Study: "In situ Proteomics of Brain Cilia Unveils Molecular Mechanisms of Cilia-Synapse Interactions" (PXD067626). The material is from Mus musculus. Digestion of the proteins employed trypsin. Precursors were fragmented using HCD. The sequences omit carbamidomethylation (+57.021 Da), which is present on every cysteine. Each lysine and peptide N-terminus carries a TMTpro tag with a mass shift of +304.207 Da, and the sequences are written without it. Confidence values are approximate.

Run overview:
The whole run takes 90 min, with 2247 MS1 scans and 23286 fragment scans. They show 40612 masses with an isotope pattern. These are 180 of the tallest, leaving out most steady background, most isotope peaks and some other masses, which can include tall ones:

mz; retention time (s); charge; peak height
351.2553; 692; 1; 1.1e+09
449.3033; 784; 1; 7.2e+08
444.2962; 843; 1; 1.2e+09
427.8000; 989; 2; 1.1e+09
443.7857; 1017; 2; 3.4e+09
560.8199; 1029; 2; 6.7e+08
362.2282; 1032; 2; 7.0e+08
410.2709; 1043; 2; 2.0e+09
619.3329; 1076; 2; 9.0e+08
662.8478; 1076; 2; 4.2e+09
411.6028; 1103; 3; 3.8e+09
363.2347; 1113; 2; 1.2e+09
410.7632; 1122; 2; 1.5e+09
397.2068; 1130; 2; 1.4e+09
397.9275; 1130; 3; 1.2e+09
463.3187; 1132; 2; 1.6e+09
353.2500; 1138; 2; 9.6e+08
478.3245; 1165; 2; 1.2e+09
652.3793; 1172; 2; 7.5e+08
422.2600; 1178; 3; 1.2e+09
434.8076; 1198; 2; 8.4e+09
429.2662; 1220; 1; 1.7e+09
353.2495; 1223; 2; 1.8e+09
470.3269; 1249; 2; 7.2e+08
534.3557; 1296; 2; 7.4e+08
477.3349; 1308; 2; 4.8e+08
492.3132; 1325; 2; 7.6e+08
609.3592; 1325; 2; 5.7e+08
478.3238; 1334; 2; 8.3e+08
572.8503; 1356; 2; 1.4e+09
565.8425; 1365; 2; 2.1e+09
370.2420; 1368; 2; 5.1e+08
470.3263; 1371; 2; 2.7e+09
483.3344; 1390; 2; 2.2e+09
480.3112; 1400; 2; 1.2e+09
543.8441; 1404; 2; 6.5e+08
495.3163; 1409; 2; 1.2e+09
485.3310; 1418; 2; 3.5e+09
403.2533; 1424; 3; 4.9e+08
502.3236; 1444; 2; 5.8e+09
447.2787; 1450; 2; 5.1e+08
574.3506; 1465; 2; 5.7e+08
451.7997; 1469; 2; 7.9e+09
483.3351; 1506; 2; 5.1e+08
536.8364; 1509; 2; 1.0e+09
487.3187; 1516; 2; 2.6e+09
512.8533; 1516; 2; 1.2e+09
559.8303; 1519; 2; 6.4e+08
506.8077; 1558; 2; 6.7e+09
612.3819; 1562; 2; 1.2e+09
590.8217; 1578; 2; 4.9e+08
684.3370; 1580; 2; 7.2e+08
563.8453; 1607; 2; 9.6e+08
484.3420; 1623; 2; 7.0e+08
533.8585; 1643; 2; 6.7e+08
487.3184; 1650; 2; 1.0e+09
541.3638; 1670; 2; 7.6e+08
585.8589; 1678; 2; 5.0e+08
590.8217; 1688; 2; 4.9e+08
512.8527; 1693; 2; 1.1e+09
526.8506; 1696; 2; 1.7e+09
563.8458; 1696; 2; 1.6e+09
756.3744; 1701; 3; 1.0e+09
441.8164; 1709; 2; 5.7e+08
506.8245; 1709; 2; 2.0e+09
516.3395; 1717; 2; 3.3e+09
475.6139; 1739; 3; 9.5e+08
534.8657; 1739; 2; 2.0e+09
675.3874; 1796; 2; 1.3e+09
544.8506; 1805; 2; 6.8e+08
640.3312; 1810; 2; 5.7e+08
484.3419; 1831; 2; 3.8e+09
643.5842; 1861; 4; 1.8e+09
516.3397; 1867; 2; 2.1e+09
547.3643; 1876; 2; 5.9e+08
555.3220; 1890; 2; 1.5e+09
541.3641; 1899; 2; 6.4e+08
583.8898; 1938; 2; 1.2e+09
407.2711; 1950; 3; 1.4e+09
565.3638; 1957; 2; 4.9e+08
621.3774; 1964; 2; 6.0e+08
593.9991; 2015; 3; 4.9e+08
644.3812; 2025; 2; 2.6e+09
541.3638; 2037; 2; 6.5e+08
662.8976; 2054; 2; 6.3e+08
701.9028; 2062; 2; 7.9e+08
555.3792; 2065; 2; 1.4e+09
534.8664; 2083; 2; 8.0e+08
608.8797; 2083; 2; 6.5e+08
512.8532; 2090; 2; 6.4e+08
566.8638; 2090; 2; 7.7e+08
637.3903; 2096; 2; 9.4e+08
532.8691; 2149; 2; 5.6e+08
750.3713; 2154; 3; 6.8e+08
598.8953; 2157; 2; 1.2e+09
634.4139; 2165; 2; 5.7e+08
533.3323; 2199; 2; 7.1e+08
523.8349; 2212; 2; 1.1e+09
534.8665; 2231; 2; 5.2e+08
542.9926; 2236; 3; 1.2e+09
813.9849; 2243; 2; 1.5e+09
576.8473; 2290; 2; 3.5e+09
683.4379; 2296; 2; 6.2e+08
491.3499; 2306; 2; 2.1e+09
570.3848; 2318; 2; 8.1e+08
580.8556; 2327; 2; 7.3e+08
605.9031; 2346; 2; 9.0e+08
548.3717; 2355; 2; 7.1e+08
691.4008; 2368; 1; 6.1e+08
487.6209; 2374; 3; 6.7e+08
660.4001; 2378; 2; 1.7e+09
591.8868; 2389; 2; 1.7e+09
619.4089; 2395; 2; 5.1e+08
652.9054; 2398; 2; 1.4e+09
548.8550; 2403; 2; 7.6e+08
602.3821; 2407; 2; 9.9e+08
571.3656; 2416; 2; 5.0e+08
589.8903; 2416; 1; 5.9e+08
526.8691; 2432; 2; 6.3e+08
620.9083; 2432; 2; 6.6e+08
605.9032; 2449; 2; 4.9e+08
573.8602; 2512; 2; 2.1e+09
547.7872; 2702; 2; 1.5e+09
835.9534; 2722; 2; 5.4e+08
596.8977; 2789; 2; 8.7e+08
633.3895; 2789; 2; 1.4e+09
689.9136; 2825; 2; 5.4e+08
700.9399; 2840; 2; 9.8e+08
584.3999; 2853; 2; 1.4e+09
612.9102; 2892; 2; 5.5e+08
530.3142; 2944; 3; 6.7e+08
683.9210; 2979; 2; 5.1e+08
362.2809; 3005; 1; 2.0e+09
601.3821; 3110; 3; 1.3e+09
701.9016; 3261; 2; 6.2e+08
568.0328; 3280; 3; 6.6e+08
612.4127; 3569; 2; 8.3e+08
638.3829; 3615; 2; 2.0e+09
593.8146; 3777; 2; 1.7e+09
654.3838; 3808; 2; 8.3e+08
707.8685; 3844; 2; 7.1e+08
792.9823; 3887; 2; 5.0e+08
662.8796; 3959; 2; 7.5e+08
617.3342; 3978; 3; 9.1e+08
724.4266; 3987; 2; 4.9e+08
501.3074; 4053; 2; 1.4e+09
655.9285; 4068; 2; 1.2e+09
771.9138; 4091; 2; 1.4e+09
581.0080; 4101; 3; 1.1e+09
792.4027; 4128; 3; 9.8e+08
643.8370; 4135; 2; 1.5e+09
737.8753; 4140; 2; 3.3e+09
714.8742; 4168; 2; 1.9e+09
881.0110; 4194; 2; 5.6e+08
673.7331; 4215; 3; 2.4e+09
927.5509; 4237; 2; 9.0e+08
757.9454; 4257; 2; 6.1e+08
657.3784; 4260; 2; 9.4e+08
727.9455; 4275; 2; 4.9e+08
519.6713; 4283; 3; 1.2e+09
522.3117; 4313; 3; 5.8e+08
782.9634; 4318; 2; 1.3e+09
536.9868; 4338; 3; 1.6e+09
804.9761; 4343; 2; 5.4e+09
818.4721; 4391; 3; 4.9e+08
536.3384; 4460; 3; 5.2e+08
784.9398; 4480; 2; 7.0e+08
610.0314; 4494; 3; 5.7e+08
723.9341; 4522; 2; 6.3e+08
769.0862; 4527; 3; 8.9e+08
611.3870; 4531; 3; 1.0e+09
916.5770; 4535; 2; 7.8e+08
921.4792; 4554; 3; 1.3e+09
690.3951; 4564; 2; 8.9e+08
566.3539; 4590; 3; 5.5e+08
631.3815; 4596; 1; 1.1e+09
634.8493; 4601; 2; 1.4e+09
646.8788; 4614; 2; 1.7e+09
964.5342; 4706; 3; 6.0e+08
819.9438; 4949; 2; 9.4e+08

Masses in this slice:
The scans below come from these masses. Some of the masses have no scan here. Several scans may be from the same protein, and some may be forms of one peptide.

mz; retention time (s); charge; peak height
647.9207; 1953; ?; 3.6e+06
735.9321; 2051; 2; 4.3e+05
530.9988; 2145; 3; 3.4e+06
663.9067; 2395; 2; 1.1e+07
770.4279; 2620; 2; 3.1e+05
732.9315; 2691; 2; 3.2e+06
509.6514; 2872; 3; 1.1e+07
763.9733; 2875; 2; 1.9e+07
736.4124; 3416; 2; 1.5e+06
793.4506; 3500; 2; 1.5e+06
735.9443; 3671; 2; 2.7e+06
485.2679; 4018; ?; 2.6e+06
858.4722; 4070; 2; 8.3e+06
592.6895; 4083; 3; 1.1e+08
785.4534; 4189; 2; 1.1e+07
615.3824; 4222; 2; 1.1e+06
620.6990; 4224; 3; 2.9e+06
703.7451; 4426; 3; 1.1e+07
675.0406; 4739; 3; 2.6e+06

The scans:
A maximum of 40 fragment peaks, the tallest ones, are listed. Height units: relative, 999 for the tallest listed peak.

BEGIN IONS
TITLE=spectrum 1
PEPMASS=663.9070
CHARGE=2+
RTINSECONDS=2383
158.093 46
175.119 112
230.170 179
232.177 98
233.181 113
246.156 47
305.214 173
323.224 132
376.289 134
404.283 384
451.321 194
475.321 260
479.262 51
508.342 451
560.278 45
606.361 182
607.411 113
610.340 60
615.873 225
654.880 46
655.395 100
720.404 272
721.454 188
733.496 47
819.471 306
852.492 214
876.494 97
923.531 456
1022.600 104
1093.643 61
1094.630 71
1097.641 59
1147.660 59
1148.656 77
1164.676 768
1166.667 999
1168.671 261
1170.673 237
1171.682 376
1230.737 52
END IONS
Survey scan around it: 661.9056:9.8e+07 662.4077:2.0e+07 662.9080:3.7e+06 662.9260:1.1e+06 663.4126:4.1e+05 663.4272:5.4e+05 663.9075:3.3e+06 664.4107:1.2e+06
Candidate sequences:
1) VAMNVGK (99%)
From: General transcription factor 3C polypeptide 1 (Gtf3c1, Q8K284)
Labelled peaks: 451.321 y1, 508.342 y2, 607.411 y3, 721.454 y4, 852.492 y5, 923.531 y6, 404.283 b1, 475.321 b2, 606.361 b3, 720.404 b4, 819.471 b5, 876.494 b6, 376.289 a1, 655.395 precursor-NH3++, 305.214 cleaved tag

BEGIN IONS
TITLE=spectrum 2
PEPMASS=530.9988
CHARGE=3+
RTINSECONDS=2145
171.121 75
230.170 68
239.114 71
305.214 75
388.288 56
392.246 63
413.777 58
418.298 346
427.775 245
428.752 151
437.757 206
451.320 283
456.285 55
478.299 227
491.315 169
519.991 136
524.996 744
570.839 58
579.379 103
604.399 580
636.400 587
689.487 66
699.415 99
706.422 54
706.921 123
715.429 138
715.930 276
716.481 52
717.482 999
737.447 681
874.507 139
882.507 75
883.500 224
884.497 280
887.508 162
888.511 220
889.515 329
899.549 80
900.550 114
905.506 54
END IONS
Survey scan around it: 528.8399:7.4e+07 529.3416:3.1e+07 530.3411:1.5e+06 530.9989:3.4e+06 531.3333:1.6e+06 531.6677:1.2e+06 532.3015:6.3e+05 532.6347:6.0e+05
Candidate sequences:
1) SVLLHTGQK (99%)
From: Aldo-keto reductase family 1 member A1 (Akr1a1, Q9JII6)
Labelled peaks: 451.320 y1, 579.379 y2, 636.400 y3, 737.447 y4, 874.507 y5, 437.757 y5++, 392.246 b1, 491.315 b2, 604.399 b3, 717.482 b4, 427.775 b5++, 478.299 b6++, 570.839 b8++, 428.752 y5-H2O++, 689.487 a4, 524.996 precursor-H2O+++, 239.114 int. HT, 305.214 cleaved tag

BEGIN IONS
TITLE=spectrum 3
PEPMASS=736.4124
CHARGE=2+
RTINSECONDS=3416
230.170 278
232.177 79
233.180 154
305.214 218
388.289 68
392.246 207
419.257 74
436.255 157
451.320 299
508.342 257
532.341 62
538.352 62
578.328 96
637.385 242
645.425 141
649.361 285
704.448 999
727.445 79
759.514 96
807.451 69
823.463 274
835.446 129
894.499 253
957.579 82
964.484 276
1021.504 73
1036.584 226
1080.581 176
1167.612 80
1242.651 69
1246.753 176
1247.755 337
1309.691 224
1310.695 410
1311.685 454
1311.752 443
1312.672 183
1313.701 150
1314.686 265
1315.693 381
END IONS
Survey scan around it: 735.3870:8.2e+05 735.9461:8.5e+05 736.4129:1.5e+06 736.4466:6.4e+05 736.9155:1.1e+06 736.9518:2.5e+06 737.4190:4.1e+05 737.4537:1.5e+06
Candidate sequences:
1) SWAWEGK (99%)
From: Gamma-aminobutyric acid receptor subunit alpha-3 (Gabra3, P26049)
Labelled peaks: 451.320 y1, 508.342 y2, 637.385 y3, 823.463 y4, 894.499 y5, 1080.581 y6, 392.246 b1, 578.328 b2, 649.361 b3, 835.446 b4, 964.484 b5, 1021.504 b6, 807.451 a4, 305.214 cleaved tag

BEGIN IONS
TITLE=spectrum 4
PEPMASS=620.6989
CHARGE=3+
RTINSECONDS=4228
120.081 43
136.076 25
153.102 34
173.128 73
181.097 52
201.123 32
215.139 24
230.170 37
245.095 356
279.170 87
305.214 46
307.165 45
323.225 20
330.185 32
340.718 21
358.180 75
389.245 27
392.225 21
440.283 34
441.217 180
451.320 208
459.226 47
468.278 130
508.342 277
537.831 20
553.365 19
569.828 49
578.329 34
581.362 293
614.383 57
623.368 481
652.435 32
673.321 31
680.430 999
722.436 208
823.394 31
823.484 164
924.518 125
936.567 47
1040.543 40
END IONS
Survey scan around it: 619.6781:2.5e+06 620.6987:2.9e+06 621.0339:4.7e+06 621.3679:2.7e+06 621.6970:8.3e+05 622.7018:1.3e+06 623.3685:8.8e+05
Candidate sequences:
1) YIVPM[+15.9949]ITVDGK (99%)
From: Aldo-keto reductase family 1 member A1 (Akr1a1, Q9JII6)
Labelled peaks: 451.320 y1, 508.342 y2, 623.368 y3, 722.436 y4, 823.484 y5, 936.567 y6, 468.278 b1, 581.362 b2, 680.430 b3, 924.518 b5, 440.283 a1, 553.365 a2, 652.435 a3, 173.128 int. TV-CO, 201.123 int. TV, 215.139 int. IT, 245.095 int. PM[+15.9949], 358.180 int. PM[+15.9949]I, 459.226 int. PM[+15.9949]IT, 673.321 int. PM[+15.9949]ITVD, 136.076 immonium Y, 305.214 cleaved tag

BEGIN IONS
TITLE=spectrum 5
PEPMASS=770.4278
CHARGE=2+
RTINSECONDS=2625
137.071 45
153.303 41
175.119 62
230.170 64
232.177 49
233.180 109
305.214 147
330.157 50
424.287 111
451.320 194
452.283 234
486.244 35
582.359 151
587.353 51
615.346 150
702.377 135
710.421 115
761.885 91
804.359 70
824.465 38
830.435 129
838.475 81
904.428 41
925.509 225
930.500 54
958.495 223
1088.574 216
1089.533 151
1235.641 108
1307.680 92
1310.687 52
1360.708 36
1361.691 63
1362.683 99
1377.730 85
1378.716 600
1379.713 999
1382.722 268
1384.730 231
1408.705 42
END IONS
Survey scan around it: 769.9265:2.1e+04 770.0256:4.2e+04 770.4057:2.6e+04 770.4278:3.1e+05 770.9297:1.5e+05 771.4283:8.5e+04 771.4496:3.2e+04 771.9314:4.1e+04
Candidate sequences:
1) FYSQQMK (99%)
From: Son of sevenless homolog 1 (Sos1, Q62245)
Labelled peaks: 451.320 y1, 582.359 y2, 710.421 y3, 838.475 y4, 925.509 y5, 1088.574 y6, 452.283 b1, 615.346 b2, 702.377 b3, 830.435 b4, 958.495 b5, 1089.533 b6, 424.287 a1, 587.353 a2, 930.500 a5, 305.214 cleaved tag

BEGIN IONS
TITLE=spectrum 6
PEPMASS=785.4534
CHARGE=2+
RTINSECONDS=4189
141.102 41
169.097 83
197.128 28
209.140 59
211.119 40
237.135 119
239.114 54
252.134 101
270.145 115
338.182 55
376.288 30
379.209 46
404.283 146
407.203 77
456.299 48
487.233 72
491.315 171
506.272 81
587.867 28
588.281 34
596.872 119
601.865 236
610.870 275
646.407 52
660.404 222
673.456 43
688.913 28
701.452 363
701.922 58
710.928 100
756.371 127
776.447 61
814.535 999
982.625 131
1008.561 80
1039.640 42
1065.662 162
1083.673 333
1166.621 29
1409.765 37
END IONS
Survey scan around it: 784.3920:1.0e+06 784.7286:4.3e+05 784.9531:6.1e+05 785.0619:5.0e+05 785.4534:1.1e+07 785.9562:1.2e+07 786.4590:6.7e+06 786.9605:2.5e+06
Candidate sequences:
1) VSPLLPATHVTM (99%)
From: Isoleucine--tRNA ligase, mitochondrial (Iars2, Q8BIJ6)
Labelled peaks: 487.233 y4, 588.281 y5, 756.371 y7, 1166.621 y11, 404.283 b1, 491.315 b2, 701.452 b4, 814.535 b5, 982.625 b7, 1083.673 b8, 610.870 b9++, 660.404 b10++, 710.928 b11++, 1065.662 b8-H2O, 601.865 b9-H2O++, 701.922 b11-H2O++, 376.288 a1, 673.456 a4, 776.447 precursor-H2O++, 141.102 int. PA-CO, 169.097 int. PA, 209.140 int. HV-CO, 211.119 int. TH-CO, 237.135 int. HV, 239.114 int. TH, 252.134 int. PAT-H2O, 270.145 int. PAT, 338.182 int. THV, 407.203 int. PATH, 506.272 int. PATHV

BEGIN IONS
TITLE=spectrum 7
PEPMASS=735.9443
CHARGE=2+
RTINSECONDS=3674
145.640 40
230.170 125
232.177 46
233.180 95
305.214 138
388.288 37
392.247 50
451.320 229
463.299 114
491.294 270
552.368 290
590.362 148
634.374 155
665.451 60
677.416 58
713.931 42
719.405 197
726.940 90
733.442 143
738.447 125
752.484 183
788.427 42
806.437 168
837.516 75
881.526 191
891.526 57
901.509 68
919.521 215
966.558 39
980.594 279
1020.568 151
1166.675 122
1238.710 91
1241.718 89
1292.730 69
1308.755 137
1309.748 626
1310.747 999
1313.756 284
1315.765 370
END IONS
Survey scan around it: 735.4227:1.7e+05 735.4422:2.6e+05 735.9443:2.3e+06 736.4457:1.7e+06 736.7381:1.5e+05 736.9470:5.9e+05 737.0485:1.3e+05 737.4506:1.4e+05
Candidate sequences:
1) WVESITK (99%)
From: Son of sevenless homolog 1 (Sos1, Q62245)
Labelled peaks: 451.320 y1, 552.368 y2, 665.451 y3, 752.484 y4, 881.526 y5, 980.594 y6, 491.294 b1, 590.362 b2, 719.405 b3, 806.437 b4, 919.521 b5, 1020.568 b6, 788.427 b4-H2O, 901.509 b5-H2O, 463.299 a1, 891.526 a5, 726.940 precursor-H2O++, 305.214 cleaved tag

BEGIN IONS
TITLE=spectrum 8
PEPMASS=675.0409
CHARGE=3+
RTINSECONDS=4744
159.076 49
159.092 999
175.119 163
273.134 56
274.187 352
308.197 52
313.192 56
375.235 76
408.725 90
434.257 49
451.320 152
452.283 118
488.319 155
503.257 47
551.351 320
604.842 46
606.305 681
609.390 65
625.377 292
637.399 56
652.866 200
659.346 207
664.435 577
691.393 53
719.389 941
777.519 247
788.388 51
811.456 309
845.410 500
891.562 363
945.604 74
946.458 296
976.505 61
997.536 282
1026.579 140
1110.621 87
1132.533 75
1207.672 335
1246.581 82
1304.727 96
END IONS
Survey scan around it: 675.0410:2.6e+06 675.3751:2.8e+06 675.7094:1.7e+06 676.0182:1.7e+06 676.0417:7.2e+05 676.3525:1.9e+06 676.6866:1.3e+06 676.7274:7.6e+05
Candidate sequences:
1) EGDLPPLWWHIVTR (99%)
From: NADH dehydrogenase [ubiquinone] 1 beta subcomplex subunit 9 (Ndufb9, Q9CQJ8)
Labelled peaks: 175.119 y1, 375.235 y3, 488.319 y4, 625.377 y5, 313.192 y5++, 811.456 y6, 997.536 y7, 1110.621 y8, 1207.672 y9, 1304.727 y10, 652.866 y10++, 434.257 b1, 606.305 b3, 719.389 b4, 1026.579 b7, 691.393 a4, 308.197 int. LPP, 159.092 immonium W

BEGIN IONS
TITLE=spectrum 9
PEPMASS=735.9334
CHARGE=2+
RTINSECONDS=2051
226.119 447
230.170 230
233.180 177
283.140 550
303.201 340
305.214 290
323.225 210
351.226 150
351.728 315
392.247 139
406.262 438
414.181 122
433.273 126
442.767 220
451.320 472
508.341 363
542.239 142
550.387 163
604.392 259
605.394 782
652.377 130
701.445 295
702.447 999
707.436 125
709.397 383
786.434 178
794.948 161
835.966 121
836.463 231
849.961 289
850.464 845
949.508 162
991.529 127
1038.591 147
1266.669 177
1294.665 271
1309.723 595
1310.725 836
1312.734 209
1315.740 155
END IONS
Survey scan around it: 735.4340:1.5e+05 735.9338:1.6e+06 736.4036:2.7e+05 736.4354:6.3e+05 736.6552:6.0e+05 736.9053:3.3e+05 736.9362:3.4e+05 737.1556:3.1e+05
Candidate sequences:
1) QAMLNASK (50%)
2) something else (50%)
From: Rho guanine nucleotide exchange factor 4 (Arhgef4, Q7TNR9), if the peptide is right
Labelled peaks: 451.320 y1, 1038.591 y7, 433.273 b1, 305.214 cleaved tag

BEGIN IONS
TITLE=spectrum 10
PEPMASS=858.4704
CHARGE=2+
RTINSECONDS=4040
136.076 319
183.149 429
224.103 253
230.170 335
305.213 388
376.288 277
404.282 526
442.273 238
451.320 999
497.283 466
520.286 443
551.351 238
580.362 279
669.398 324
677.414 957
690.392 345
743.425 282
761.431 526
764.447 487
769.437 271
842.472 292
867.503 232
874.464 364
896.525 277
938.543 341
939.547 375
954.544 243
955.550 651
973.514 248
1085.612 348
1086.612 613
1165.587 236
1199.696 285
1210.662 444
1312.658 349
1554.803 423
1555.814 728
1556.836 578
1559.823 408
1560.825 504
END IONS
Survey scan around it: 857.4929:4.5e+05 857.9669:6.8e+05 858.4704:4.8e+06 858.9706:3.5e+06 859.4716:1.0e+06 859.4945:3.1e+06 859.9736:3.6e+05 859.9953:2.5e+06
Candidate sequences:
1) VFYQMYEK (99%)
From: Isoleucine--tRNA ligase, mitochondrial (Iars2, Q8BIJ6)
Labelled peaks: 451.320 y1, 580.362 y2, 743.425 y3, 874.464 y4, 1165.587 y6, 1312.658 y7, 404.282 b1, 551.351 b2, 842.472 b4, 973.514 b5, 376.288 a1, 136.076 immonium Y, 305.213 cleaved tag

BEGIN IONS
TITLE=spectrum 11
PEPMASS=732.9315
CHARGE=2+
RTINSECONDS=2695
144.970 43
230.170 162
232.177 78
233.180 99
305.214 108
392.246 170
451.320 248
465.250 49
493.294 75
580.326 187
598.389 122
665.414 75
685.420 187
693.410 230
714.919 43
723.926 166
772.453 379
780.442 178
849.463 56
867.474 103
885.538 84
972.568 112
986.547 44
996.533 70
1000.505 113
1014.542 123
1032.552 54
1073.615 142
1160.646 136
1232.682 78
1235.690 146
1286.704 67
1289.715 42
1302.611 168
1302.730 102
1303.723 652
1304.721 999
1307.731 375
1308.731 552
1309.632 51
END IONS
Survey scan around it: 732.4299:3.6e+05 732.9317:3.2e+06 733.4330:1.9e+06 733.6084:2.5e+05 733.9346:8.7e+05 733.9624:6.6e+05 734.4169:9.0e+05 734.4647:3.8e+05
Candidate sequences:
1) STSISSFK (99%)
From: Plastin-1 (Pls1, Q3V0K9)
Labelled peaks: 451.320 y1, 598.389 y2, 685.420 y3, 772.453 y4, 885.538 y5, 972.568 y6, 1073.615 y7, 392.246 b1, 493.294 b2, 580.326 b3, 693.410 b4, 780.442 b5, 867.474 b6, 1014.542 b7, 849.463 b6-H2O, 996.533 b7-H2O, 665.414 a4, 986.547 a7, 723.926 precursor-H2O++, 305.214 cleaved tag

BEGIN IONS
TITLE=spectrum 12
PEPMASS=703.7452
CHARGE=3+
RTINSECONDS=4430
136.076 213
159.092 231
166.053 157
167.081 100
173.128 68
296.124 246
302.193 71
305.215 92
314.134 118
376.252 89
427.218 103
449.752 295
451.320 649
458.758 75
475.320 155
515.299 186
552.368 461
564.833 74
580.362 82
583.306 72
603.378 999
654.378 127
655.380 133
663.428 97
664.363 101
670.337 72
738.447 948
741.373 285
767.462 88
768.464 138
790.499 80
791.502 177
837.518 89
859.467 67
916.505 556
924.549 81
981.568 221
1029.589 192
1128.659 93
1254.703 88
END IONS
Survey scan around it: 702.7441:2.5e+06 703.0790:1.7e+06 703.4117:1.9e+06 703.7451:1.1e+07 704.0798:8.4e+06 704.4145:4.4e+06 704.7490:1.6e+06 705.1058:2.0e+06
Candidate sequences:
1) AVQPSELVGSVWTK (99%)
From: Son of sevenless homolog 1 (Sos1, Q62245)
Labelled peaks: 451.320 y1, 552.368 y2, 738.447 y3, 837.518 y4, 924.549 y5, 981.568 y6, 376.252 b1, 475.320 b2, 603.378 b3, 916.505 b6, 1029.589 b7, 1128.659 b8, 1254.703 b10-H2O, 296.124 int. PSE-H2O, 314.134 int. PSE, 427.218 int. PSEL, 583.306 int. PSELVG, 159.092 immonium W, 305.215 cleaved tag

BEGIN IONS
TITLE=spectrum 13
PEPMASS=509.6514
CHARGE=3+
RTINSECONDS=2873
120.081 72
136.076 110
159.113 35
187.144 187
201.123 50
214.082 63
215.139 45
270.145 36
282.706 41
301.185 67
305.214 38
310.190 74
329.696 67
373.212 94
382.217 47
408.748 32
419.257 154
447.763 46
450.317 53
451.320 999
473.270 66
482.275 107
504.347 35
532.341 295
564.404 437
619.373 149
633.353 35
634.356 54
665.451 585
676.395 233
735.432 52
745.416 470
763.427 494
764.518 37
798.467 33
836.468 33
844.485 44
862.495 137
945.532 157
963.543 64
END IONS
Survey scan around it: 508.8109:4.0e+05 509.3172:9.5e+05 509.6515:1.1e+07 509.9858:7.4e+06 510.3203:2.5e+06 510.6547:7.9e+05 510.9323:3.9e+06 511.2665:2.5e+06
Candidate sequences:
1) NISGSVTLK (99%)
From: Protein PALS2 (Pals2, Q9JLB0)
Labelled peaks: 451.320 y1, 564.404 y2, 282.706 y2++, 665.451 y3, 764.518 y4, 419.257 b1, 532.341 b2, 619.373 b3, 676.395 b4, 763.427 b5, 862.495 b6, 963.543 b7, 745.416 b5-H2O, 844.485 b6-H2O, 945.532 b7-H2O, 504.347 a2, 735.432 a5, 187.144 int. TL-CO, 201.123 int. IS, 215.139 int. TL, 305.214 cleaved tag

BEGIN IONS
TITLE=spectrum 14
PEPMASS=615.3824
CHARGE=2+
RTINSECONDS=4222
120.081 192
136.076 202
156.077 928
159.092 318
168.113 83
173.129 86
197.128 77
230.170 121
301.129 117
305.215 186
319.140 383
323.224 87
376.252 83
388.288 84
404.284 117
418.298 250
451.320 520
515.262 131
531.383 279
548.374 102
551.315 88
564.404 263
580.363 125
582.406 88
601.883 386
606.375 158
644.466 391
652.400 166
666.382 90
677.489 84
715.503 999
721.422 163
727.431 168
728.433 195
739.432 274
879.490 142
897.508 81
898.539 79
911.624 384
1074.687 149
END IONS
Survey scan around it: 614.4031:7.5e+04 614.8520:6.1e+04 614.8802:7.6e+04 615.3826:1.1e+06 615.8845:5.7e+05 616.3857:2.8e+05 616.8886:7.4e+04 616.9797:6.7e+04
Candidate sequences:
1) LLLAPVYH (99%)
From: Son of sevenless homolog 1 (Sos1, Q62245)
Labelled peaks: 156.077 y1, 319.140 y2, 515.262 y4, 418.298 b1, 531.383 b2, 644.466 b3, 715.503 b4, 911.624 b6, 1074.687 b7, 301.129 y2-H2O, 606.375 precursor-H2O++, 197.128 int. PV, 136.076 immonium Y, 305.215 cleaved tag

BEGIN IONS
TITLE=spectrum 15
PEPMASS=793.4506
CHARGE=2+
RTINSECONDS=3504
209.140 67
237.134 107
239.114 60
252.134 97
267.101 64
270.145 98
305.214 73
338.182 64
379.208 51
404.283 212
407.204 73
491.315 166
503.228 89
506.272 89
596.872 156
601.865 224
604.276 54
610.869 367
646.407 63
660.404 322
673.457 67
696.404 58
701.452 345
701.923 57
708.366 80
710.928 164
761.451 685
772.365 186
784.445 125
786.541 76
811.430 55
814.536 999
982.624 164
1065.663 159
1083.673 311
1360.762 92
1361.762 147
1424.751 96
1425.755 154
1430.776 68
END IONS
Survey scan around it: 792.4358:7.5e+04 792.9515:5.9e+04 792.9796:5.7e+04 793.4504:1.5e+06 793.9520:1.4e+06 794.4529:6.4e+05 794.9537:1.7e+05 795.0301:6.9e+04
Against scan 6, this peptide measures about 15.99 Da heavier. Shared peaks include that scan's b2, b4, b5, b7, b8, b9++, b10++ and b11++. Shifted by that mass: scan 6's y4 to 503.228, y5 to 604.276, y7 to 772.365.
Candidate sequences:
1) VSPLLPATHVTM[+15.9949] (99%)
From: Isoleucine--tRNA ligase, mitochondrial (Iars2, Q8BIJ6)
Labelled peaks: 267.101 y2, 503.228 y4, 604.276 y5, 772.365 y7, 404.283 b1, 491.315 b2, 701.452 b4, 814.536 b5, 982.624 b7, 1083.673 b8, 610.869 b9++, 660.404 b10++, 710.928 b11++, 708.366 y7-CH4SO, 1065.663 b8-H2O, 601.865 b9-H2O++, 701.923 b11-H2O++, 673.457 a4, 786.541 a5, 761.451 precursor-CH4SO++, 784.445 precursor-H2O++, 209.140 int. HV-CO, 237.134 int. HV, 239.114 int. TH, 252.134 int. PAT-H2O, 270.145 int. PAT, 338.182 int. THV, 407.204 int. PATH, 506.272 int. PATHV, 305.214 cleaved tag

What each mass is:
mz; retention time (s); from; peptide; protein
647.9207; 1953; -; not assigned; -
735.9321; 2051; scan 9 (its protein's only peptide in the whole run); QAMLNASK (uncertain); Arhgef4, if the peptide is right (rests on one peptide)
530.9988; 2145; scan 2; SVLLHTGQK; Akr1a1
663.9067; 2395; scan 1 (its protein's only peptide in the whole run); VAMNVGK; Gtf3c1 (rests on one peptide)
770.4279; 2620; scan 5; FYSQQMK; Sos1
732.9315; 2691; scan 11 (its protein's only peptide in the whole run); STSISSFK; Pls1 (rests on one peptide)
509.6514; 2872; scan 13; NISGSVTLK; Pals2
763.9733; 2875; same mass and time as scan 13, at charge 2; NISGSVTLK; Pals2
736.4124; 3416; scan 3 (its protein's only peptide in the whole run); SWAWEGK; Gabra3 (rests on one peptide)
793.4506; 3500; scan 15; VSPLLPATHVTM[+15.9949]; Iars2
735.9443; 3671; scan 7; WVESITK; Sos1
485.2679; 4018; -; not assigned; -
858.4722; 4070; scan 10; VFYQMYEK; Iars2
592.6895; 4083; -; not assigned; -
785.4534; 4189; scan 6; VSPLLPATHVTM; Iars2
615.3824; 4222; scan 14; LLLAPVYH; Sos1
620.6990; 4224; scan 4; YIVPM[+15.9949]ITVDGK; Akr1a1
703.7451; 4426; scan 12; AVQPSELVGSVWTK; Sos1
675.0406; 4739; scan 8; EGDLPPLWWHIVTR; Ndufb9

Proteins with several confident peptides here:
- Scans 2 and 4: 2 peptides of Aldo-keto reductase family 1 member A1 (Akr1a1, Q9JII6). These scans cover residues 5-13 and 298-308 of its 325 residues.
- Scans 5, 7, 12 and 14: 4 peptides of Son of sevenless homolog 1 (Sos1, Q62245). These scans cover residues 342-349, 407-413, 729-735 and 798-811 of its 1319 residues.
- Scans 6, 10 and 15: 2 peptides of Isoleucine--tRNA ligase, mitochondrial (Iars2, Q8BIJ6). These scans cover residues 226-233 and 373-384 of its 1012 residues.